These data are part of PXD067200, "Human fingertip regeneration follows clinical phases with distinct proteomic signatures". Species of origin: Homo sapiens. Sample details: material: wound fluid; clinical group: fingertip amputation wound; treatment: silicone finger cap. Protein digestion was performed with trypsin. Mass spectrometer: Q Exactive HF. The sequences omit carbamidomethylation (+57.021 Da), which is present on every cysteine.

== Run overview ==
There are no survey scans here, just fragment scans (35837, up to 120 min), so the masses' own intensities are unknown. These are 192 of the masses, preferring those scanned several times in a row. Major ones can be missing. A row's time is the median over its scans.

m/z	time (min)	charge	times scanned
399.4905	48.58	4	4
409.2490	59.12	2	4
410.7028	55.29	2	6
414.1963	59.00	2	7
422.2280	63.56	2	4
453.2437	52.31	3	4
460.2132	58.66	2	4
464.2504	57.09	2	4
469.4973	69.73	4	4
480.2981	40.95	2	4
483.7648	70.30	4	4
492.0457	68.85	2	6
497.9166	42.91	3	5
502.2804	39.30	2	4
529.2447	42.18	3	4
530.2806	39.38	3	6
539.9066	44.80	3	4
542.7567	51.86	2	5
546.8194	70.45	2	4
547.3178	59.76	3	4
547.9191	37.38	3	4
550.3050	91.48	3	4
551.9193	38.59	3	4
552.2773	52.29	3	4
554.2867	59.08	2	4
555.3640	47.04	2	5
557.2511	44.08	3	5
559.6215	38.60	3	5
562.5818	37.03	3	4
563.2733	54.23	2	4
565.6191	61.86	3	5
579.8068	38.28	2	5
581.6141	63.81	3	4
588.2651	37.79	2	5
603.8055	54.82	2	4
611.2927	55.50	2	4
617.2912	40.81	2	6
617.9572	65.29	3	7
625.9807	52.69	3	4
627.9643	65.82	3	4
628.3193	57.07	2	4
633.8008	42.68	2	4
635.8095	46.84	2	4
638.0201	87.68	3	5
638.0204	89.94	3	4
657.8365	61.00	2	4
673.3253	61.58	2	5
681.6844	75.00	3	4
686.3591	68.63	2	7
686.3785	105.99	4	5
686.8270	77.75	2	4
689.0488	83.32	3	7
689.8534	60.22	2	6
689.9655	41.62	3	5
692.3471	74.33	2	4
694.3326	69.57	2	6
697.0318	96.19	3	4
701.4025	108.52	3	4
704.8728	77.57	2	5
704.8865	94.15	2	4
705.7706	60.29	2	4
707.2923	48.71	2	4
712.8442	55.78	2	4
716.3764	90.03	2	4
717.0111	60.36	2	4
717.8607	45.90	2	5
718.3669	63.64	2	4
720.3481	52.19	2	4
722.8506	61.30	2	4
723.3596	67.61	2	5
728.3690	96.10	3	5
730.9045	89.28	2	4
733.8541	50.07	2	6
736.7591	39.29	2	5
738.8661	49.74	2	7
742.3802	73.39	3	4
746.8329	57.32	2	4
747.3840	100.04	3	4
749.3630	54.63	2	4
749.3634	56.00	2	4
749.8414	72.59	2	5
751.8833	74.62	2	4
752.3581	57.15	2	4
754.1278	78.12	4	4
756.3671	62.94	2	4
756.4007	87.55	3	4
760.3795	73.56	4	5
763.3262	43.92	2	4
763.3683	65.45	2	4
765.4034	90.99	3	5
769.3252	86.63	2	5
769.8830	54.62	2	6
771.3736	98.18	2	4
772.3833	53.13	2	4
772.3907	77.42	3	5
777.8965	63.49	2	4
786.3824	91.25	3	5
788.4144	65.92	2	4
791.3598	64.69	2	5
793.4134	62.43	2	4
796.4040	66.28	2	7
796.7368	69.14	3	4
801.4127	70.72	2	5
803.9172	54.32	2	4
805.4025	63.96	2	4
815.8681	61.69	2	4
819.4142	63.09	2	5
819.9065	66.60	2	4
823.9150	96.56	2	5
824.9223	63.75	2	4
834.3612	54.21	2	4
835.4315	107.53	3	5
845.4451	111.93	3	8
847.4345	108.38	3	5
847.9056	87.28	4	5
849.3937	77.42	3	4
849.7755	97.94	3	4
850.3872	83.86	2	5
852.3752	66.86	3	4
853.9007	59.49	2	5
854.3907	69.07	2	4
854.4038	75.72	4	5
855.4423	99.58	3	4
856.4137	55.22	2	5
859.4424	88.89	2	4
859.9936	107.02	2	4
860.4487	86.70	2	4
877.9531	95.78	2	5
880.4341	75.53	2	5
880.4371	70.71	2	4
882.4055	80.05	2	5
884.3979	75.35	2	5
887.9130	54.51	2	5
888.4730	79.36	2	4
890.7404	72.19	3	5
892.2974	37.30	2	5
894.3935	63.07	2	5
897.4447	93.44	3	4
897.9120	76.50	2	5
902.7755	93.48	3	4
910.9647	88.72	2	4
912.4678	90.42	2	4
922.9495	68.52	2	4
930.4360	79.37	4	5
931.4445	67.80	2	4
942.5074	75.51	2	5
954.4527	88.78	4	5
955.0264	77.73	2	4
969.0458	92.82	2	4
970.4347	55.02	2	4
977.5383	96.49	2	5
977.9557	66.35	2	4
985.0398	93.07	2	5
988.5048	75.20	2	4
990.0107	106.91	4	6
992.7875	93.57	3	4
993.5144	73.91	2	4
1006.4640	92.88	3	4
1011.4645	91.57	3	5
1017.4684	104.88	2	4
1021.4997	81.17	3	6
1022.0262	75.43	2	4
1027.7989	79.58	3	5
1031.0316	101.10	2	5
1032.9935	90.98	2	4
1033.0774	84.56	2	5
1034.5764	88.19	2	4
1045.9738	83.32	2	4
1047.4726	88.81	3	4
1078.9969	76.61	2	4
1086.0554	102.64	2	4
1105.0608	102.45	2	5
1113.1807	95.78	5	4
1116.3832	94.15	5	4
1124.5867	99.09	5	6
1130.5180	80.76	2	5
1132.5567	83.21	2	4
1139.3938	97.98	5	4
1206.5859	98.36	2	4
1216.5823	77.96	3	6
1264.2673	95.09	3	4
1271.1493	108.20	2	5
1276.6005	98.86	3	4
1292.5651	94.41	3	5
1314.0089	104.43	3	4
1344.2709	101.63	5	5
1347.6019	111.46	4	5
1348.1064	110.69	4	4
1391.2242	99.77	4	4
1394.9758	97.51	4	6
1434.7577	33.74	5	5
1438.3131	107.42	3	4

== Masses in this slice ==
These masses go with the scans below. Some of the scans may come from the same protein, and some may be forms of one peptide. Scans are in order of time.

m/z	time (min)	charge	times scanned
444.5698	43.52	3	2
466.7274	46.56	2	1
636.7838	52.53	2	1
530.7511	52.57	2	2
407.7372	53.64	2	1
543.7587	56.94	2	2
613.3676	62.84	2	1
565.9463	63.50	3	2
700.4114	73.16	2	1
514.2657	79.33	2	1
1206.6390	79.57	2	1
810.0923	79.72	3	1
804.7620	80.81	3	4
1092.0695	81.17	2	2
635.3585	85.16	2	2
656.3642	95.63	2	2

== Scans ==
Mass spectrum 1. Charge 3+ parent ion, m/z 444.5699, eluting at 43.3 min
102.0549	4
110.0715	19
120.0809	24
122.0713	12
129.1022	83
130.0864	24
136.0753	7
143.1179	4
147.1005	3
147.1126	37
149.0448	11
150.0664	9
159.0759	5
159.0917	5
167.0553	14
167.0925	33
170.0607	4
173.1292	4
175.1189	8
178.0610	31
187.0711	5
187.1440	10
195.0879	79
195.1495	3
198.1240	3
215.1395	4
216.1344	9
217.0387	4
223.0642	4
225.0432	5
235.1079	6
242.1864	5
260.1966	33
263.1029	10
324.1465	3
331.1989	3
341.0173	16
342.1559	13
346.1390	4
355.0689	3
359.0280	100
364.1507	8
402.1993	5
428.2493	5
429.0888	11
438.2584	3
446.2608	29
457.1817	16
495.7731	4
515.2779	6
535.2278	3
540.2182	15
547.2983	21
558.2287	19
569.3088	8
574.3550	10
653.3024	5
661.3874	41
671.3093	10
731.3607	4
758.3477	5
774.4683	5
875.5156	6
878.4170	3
Shortlist:
1) GHFDTLSKGELK (prob. 99%)
Explained peaks:
102.05,imm E
110.07,imm H
120.08,imm F
129.10,y1-H2O+
130.09,y1-NH3+
147.11,y1+
159.08,internal GE-CO
167.09,a2+
187.07,internal GE
187.14,internal TL-CO
195.09,b2+
198.12,internal SK-H2O
215.14,internal TL
216.13,internal SK
235.11,internal FD-CO
242.19,y2-H2O+
260.20,y2+
263.10,internal FD
324.15,b3-H2O+
331.20,y6++
342.16,b3+
346.14,internal FDT-H2O
364.15,internal FDT
402.20,internal SKGE
428.25,y4-H2O+
438.26,y8++
446.26,y4+
457.18,b4+
495.77,y9++
540.22,b5-H2O+
558.23,b5+
569.31,y10++
574.36,y5+
653.30,b6-H2O+
661.39,y6+
671.31,b6+
758.35,b7+
774.47,y7+
875.52,y8+

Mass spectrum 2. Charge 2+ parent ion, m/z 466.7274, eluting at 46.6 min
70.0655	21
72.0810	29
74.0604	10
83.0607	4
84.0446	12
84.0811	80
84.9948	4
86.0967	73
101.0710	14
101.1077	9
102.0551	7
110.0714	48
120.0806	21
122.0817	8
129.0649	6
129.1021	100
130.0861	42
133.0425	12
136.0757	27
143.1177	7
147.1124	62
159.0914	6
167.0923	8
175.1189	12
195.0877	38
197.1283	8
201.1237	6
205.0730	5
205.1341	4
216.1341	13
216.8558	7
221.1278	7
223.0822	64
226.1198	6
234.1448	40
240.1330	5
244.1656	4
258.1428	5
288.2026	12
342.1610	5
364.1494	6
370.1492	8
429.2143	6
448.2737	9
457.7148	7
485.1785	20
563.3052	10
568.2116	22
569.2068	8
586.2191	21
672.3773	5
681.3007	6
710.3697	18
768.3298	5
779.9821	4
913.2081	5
Shortlist:
1) (fo)-GHFDTLSK (prob. 90%)
Explained peaks:
74.06,imm T
84.08,imm K-NH3
86.10,imm L/I
101.11,imm K
110.07,imm H
120.08,imm F
129.10,y1-H2O+
130.09,y1-NH3+
147.11,y1+
195.09,a2+
201.12,internal LS
205.07,b2-H2O+
216.13,y2-H2O+
223.08,b2+
234.14,y2+
342.16,a3+
364.15,internal FDT
370.15,b3+
448.27,y4+
457.71,parent-H2O++
485.18,b4+
563.31,y5+
568.21,b5-H2O+
586.22,b5+
681.30,b6-H2O+
710.37,y6+
768.33,b7-H2O+

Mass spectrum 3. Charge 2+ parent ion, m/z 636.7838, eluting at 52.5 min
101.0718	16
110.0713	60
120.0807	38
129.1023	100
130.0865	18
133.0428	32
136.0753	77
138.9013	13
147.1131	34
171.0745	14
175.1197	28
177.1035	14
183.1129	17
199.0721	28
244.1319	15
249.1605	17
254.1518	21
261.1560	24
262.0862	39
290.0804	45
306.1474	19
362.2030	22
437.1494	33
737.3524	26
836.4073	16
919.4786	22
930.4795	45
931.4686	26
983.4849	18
Shortlist:
1) CEFVM(ox)EVTNK (prob. 99%)
Explained peaks:
120.08,imm F
129.10,y1-H2O+
130.09,y1-NH3+
133.04,a1+
147.11,y1+
244.13,y2-NH3+
261.16,y2+
262.09,a2+
290.08,b2+
362.20,y3+
437.15,b3+
737.35,y6+
983.48,y8+

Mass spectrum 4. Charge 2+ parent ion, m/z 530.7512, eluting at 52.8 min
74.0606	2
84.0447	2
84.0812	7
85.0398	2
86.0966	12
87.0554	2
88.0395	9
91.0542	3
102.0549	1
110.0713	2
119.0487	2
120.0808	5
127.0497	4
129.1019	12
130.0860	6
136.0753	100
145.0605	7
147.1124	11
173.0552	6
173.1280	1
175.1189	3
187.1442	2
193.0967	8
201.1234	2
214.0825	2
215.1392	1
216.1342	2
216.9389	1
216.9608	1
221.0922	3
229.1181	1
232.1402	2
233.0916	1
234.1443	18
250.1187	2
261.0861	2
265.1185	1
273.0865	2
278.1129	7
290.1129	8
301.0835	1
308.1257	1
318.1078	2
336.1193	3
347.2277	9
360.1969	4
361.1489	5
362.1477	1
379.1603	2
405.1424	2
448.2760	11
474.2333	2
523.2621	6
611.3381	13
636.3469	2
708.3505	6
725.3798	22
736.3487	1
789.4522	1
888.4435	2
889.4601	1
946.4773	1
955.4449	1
Shortlist:
1) DGYNYTLSK (prob. 99%)
Explained peaks:
74.06,imm T
84.08,imm K-NH3
86.10,imm L/I
87.06,imm N
88.04,a1+
129.10,y1-H2O+
130.09,y1-NH3+
136.08,imm Y
145.06,a2+
147.11,y1+
173.06,b2+
173.13,internal LS-CO
187.14,internal TL-CO
193.10,internal GY-CO
201.12,internal LS
215.14,internal TL
216.13,y2-H2O+
221.09,internal GY
234.14,y2+
250.12,internal YN-CO
265.12,internal YT
278.11,internal YN
308.13,a3+
318.11,b3-H2O+
336.12,b3+
347.23,y3+
361.15,internal NYT-H2O
379.16,internal NYT
448.28,y4+
611.34,y5+
708.35,y6-NH3+
725.38,y6+
888.44,y7+

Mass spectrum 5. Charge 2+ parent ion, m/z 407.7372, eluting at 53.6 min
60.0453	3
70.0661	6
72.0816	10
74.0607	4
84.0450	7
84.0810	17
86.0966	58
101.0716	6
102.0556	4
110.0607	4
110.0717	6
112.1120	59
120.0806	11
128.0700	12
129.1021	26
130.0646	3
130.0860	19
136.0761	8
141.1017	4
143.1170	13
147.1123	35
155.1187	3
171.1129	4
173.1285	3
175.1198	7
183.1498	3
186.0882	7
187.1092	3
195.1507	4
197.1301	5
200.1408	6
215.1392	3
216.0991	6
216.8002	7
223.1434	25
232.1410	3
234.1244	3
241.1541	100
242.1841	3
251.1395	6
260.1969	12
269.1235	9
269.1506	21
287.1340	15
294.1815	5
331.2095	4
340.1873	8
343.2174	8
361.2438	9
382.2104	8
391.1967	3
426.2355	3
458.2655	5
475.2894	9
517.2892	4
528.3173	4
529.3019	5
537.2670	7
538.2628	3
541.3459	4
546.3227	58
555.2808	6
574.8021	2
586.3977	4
Shortlist:
1) (+26)-ELANTIK (prob. 80%)
Explained peaks:
74.06,imm T
84.05,imm E-H2O
84.08,imm K-NH3
86.10,imm L/I
102.06,imm E
128.07,a1+
129.10,y1-H2O+
130.09,y1-NH3+
147.11,y1+
186.09,internal AN
197.13,internal TI-H2O
215.14,internal TI
216.10,internal NT
241.15,a2+
242.18,y2-H2O+
251.14,b2-H2O+
260.20,y2+
269.12,internal ANT-H2O
269.15,b2+
287.13,internal ANT
340.19,b3+
361.24,y3+
458.27,y4-NH3+
475.29,y4+
528.32,y5-H2O+
529.30,y5-NH3+
537.27,b5-H2O+
546.32,y5+
555.28,b5+

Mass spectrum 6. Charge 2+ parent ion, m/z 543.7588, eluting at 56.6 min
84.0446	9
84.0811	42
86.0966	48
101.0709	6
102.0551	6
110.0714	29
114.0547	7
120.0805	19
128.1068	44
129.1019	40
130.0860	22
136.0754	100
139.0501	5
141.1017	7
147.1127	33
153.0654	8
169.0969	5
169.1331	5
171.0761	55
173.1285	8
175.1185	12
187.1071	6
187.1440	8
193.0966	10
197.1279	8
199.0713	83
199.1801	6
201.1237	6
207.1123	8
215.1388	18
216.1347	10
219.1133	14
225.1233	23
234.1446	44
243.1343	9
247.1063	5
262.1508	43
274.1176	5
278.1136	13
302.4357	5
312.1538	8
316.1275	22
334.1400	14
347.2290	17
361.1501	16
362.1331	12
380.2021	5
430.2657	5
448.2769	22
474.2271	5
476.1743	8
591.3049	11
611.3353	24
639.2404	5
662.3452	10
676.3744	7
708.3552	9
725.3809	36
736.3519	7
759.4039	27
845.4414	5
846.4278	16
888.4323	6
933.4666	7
Against scan 4, the neutral mass is about 26.02 Da heavier. Recurring here: scan 4's y1+, y2+, y3+, y4+, y5+ and y6+. Shifted by that mass: scan 4's b2+ to 199.07, b3+ to 362.13.
Shortlist:
1) (+26)-DGYNYTLSK (prob. 90%)
Explained peaks:
84.08,imm K-NH3
86.10,imm L/I
114.05,a1+
129.10,y1-H2O+
130.09,y1-NH3+
136.08,imm Y
147.11,y1+
171.08,a2+
173.13,internal LS-CO
187.14,internal TL-CO
197.13,internal TL-H2O
199.07,b2+
201.12,internal LS
215.14,internal TL
216.13,y2-H2O+
234.14,y2+
278.11,internal YN
334.14,a3+
347.23,y3+
362.13,b3+
430.27,y4-H2O+
448.28,y4+
476.17,b4+
611.34,y5+
639.24,b5+
708.36,y6-NH3+
725.38,y6+

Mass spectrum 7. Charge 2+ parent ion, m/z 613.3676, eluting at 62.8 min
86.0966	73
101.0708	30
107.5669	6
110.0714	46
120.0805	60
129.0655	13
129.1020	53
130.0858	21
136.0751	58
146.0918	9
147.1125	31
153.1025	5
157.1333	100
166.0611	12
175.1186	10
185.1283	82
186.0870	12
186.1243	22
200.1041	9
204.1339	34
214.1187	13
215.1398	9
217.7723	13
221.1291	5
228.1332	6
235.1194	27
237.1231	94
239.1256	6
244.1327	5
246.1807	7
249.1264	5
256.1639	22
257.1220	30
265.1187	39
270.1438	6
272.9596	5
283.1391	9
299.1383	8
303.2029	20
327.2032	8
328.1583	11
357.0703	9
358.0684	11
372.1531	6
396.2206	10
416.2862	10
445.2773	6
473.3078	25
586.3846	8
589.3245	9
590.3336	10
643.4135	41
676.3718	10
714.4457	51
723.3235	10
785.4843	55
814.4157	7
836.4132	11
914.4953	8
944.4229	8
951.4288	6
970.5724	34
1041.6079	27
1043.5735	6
Shortlist:
1) ALAGQAAGLGLVGK (prob. 99%)
Explained peaks:
86.10,imm L/I
101.07,imm Q
129.07,internal AG
129.10,y1-H2O+
130.09,y1-NH3+
147.11,y1+
157.13,a2+
185.13,b2+
186.09,internal GQ
186.12,y2-H2O+
200.10,internal QA
204.13,y2+
228.13,internal GLG
256.16,b3+
257.12,internal AGQ
303.20,y3+
327.20,internal GLVG
328.16,internal AGQA
416.29,y4+
473.31,y5+
586.38,y6+
643.41,y7+
714.45,y8+
785.48,y9+
970.57,y11+
1041.61,y12+

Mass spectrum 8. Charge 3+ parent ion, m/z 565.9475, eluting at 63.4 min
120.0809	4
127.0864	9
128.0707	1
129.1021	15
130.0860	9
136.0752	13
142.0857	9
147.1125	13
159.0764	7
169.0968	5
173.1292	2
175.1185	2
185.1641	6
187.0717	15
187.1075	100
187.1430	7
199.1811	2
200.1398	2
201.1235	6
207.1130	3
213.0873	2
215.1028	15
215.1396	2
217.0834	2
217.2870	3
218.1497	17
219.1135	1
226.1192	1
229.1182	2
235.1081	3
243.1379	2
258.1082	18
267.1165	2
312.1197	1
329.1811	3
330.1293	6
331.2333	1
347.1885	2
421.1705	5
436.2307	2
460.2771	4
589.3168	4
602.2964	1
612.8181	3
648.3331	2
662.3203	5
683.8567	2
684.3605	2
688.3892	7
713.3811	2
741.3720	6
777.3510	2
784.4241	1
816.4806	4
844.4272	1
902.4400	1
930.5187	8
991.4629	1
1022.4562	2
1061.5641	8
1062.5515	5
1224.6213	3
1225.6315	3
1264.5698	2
Shortlist:
1) DVDAAYMNKVELEAK (prob. 99%)
Explained peaks:
129.10,y1-H2O+
130.09,y1-NH3+
136.08,imm Y
147.11,y1+
159.08,internal DA-CO
187.07,internal DA
187.11,a2+
200.14,y2-H2O+
201.12,y2-NH3+
207.11,internal AY-CO
215.10,b2+
218.15,y2+
229.12,internal VE
235.11,internal AY
258.11,internal DAA
312.12,b3-H2O+
329.18,y3-H2O+
330.13,b3+
347.19,y3+
421.17,internal DAAY
460.28,y4+
589.32,y5+
612.82,y10++
648.33,y11++
683.86,y12++
684.36,y12++ M+1
688.39,y6+
741.37,y13++
816.48,y7+
930.52,y8+
1061.56,y9+
1224.62,y10+
1225.63,y10+ M+1

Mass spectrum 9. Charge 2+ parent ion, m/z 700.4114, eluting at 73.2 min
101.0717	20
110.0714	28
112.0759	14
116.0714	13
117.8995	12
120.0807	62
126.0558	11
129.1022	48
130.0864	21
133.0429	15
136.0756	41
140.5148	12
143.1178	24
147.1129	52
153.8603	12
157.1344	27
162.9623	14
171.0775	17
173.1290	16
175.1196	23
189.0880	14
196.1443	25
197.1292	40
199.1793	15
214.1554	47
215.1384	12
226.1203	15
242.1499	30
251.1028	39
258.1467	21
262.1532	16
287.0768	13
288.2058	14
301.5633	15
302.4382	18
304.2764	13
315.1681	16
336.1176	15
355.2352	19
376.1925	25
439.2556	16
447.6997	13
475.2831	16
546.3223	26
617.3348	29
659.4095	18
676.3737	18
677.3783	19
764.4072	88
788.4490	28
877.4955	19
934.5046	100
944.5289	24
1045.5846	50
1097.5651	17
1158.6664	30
Shortlist:
1) QLLTK(fo)ELANTIK (prob. 90%)
Explained peaks:
101.07,a1+
129.10,y1-H2O+
130.09,y1-NH3+
147.11,y1+
214.16,a2+
242.15,b2+
355.24,b3+
439.26,b4-NH3+
475.28,y4+
546.32,y5+
659.41,y6+
788.45,y7+
944.53,y8+
1045.58,y9+
1158.67,y10+

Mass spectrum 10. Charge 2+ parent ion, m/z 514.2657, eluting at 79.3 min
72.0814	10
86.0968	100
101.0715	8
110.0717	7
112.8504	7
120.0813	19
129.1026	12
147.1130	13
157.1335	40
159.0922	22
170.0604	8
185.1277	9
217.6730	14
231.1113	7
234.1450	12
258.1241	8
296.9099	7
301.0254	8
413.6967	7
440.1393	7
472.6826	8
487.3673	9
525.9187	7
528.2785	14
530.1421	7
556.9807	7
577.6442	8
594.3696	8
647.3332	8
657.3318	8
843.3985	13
Shortlist:
1) LAWEFFSK (prob. 99%)
Explained peaks:
86.10,imm L/I
120.08,imm F
129.10,y1-H2O+
147.11,y1+
157.13,a2+
159.09,imm W
185.13,b2+
234.15,y2+
258.12,internal AW
413.70,y6-NH3++
528.28,y4+
657.33,y5+
843.40,y6+

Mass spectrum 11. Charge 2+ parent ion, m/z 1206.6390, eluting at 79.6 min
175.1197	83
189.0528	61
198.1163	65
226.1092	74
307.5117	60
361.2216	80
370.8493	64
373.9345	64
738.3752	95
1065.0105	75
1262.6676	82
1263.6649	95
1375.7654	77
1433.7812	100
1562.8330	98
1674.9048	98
Shortlist:
1) TKLEEHLEGIVNIFHQYSVR (prob. 90%)
Explained peaks:
175.12,y1+
361.22,y3+
738.38,b6+
1262.67,y10+
1263.66,y10+ M+1
1375.77,y11+
1674.90,y14+

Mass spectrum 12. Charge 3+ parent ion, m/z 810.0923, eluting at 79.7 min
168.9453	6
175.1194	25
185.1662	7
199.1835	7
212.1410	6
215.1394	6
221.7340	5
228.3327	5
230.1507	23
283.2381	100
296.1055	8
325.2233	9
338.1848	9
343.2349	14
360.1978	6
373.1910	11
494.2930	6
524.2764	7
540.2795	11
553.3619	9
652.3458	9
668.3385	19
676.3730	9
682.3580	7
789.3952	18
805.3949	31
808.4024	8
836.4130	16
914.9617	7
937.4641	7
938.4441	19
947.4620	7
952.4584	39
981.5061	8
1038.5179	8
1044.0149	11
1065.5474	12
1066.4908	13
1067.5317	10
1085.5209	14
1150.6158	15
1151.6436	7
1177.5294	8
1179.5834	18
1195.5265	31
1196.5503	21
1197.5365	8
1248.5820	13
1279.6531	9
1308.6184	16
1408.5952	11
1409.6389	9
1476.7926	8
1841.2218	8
Shortlist:
1) TKLEEHLEGIVNIFH(ox)QYSVR (prob. 55%)
Explained peaks:
175.12,y1+
212.14,b2-H2O+
230.15,b2+
325.22,b3-H2O+
343.23,b3+
524.28,y4+
652.35,y5+
682.36,b12++
789.40,y13++
805.39,y6+
952.46,y7+
1065.55,y8+
1150.62,b10+
1179.58,y9+
1476.79,b13+

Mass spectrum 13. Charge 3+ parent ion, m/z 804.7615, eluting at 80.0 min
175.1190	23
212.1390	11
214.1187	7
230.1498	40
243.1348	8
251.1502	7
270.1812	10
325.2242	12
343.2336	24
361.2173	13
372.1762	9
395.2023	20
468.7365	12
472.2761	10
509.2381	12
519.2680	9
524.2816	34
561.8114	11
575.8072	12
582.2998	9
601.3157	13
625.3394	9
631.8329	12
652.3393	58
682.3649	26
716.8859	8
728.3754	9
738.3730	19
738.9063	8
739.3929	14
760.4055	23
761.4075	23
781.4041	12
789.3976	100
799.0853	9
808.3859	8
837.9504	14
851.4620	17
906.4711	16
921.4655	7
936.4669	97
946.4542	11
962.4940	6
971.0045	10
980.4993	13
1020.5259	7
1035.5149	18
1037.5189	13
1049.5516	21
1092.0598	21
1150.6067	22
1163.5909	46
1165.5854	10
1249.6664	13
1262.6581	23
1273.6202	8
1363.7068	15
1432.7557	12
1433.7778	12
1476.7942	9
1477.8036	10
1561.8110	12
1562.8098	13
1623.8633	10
The same neutral mass as scan 11, in a different charge state and at about the same time. The peaks in common include scan 11's b6+, y1+, y3+ and y10+.
Shortlist:
1) TKLEEHLEGIVNIFHQYSVR (prob. 99%)
Explained peaks:
175.12,y1+
212.14,b2-H2O+
214.12,internal VN
230.15,b2+
243.13,internal LE
251.15,internal HL
270.18,internal GIV
325.22,b3-H2O+
343.23,b3+
361.22,y3+
372.18,internal LEE
395.20,y6++
468.74,y7++
472.28,b4+
519.27,b9++
524.28,y4+
575.81,b10++
582.30,y9++
601.32,b5+
625.34,b11++
631.83,y10++
652.34,y5+
682.36,b12++
716.89,y12++
728.38,y18+++
738.37,b6+
738.91,b13++
781.40,y13++
789.40,y6+
799.09,parent-NH3+++
837.95,y14++
851.46,b7+
906.47,y15++
936.47,y7+
962.49,b8-H2O+
971.00,y16++
980.50,b8+
1035.51,y17++
1037.52,b9+
1049.55,y8+
1092.06,y18++
1150.61,b10+
1163.59,y9+
1249.67,b11+
1262.66,y10+
1363.71,b12+
1432.76,y12+
1476.79,b13+
1477.80,b13+ M+1
1561.81,y13+
1562.81,y13+ M+1
1623.86,b14+

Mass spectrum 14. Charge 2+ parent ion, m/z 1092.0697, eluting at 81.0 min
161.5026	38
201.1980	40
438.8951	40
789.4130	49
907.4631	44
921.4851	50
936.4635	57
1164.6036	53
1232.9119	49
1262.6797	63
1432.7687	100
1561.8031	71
Against scan 13, this peptide measures about 229.14 Da lighter. Recurring here: that scan's y6+, y7+, y10+, y12+ and y13+. Shifted by that mass: scan 13's b10+ to 921.49 (b8+ here).
Shortlist:
1) LEEHLEGIVNIFHQYSVR (prob. 90%)
Explained peaks:
789.41,y6+
921.49,b8+
936.46,y7+
1262.68,y10+
1432.77,y12+
1561.80,y13+

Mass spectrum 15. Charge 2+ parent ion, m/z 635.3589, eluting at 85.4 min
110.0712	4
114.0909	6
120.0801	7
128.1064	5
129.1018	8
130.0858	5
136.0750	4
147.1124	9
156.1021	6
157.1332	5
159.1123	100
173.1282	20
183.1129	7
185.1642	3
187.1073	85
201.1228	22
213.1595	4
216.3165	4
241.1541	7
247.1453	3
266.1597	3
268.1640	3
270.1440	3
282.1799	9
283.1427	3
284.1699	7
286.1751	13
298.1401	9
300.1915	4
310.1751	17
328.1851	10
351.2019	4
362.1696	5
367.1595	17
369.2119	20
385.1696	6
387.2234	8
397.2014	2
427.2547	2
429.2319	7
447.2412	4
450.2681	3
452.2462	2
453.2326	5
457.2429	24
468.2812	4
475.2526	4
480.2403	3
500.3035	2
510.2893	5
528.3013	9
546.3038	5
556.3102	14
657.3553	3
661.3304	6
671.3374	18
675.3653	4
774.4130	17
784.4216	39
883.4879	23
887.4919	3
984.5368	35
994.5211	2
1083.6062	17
Shortlist:
1) SVVTVIDVFYK (prob. 99%)
Explained peaks:
120.08,imm F
129.10,y1-H2O+
130.09,y1-NH3+
136.08,imm Y
147.11,y1+
159.11,a2+
173.13,internal VT-CO
183.11,internal VT-H2O
185.16,internal VI-CO
187.11,b2+
201.12,internal VT
213.16,internal VI
247.15,internal VF
268.16,b3-H2O+
282.18,internal VVT-H2O
286.18,b3+
300.19,internal VVT
310.18,y2+
328.19,internal VID
362.17,internal DVF
369.21,b4-H2O+
387.22,b4+
427.25,internal VIDV
429.23,internal TVID
457.24,y3+
468.28,b5-H2O+
475.25,internal IDVF
556.31,y4+
671.34,y5+
784.42,y6+
883.49,y7+
984.54,y8+
1083.61,y9+

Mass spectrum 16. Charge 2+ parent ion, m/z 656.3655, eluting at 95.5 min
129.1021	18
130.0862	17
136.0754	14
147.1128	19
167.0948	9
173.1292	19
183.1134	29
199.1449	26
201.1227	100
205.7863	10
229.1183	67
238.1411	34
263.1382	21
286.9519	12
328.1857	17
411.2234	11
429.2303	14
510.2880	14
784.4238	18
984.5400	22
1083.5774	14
Against scan 15, the neutral mass is about 42.01 Da heavier. The peaks in common include scan 15's y1+, y6+ and y8+. Moved by the same mass: scan 15's b2+ to 229.12, b3+ to 328.19, b4+ to 429.23.
Shortlist:
1) (ac)-SVVTVIDVFYK (prob. 90%)
Explained peaks:
129.10,y1-H2O+
130.09,y1-NH3+
136.08,imm Y
147.11,y1+
199.14,internal VV
201.12,a2+
229.12,b2+
328.19,b3+
411.22,b4-H2O+
429.23,b4+
510.29,b5-H2O+
784.42,y6+
984.54,y8+

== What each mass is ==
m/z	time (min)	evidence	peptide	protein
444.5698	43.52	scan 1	GHFDTLSKGELK	S100A12
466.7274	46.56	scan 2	(fo)-GHFDTLSK	S100A12
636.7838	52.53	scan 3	CEFVM(ox)EVTNK	UGP2
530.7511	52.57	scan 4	DGYNYTLSK	S100A11
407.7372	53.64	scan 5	(+26)-ELANTIK (uncertain)	S100A12, if the peptide is right
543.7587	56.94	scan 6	(+26)-DGYNYTLSK	S100A11
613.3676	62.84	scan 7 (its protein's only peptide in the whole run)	ALAGQAAGLGLVGK	LTB4R (rests on one peptide)
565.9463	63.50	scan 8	DVDAAYMNKVELEAK	KRT5 (or a close relative)
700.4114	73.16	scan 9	QLLTK(fo)ELANTIK	S100A12
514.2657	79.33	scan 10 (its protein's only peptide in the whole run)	LAWEFFSK	SPTSSB (rests on one peptide)
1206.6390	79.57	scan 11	TKLEEHLEGIVNIFHQYSVR	S100A12
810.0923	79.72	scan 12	TKLEEHLEGIVNIFH(ox)QYSVR (uncertain)	S100A12, if the peptide is right
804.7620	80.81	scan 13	TKLEEHLEGIVNIFHQYSVR	S100A12
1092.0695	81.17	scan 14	LEEHLEGIVNIFHQYSVR	S100A12
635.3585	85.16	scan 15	SVVTVIDVFYK	FLG2
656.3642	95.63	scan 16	(ac)-SVVTVIDVFYK	FLG2

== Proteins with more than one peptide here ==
- Scans 1, 2, 9, 11, 13 and 14: 5 peptides of Protein S100-A12 (S100A12, P80511). These scans cover residues 2-21 and 23-46 of its 92 residues. Scans 5 and 12 may belong here too.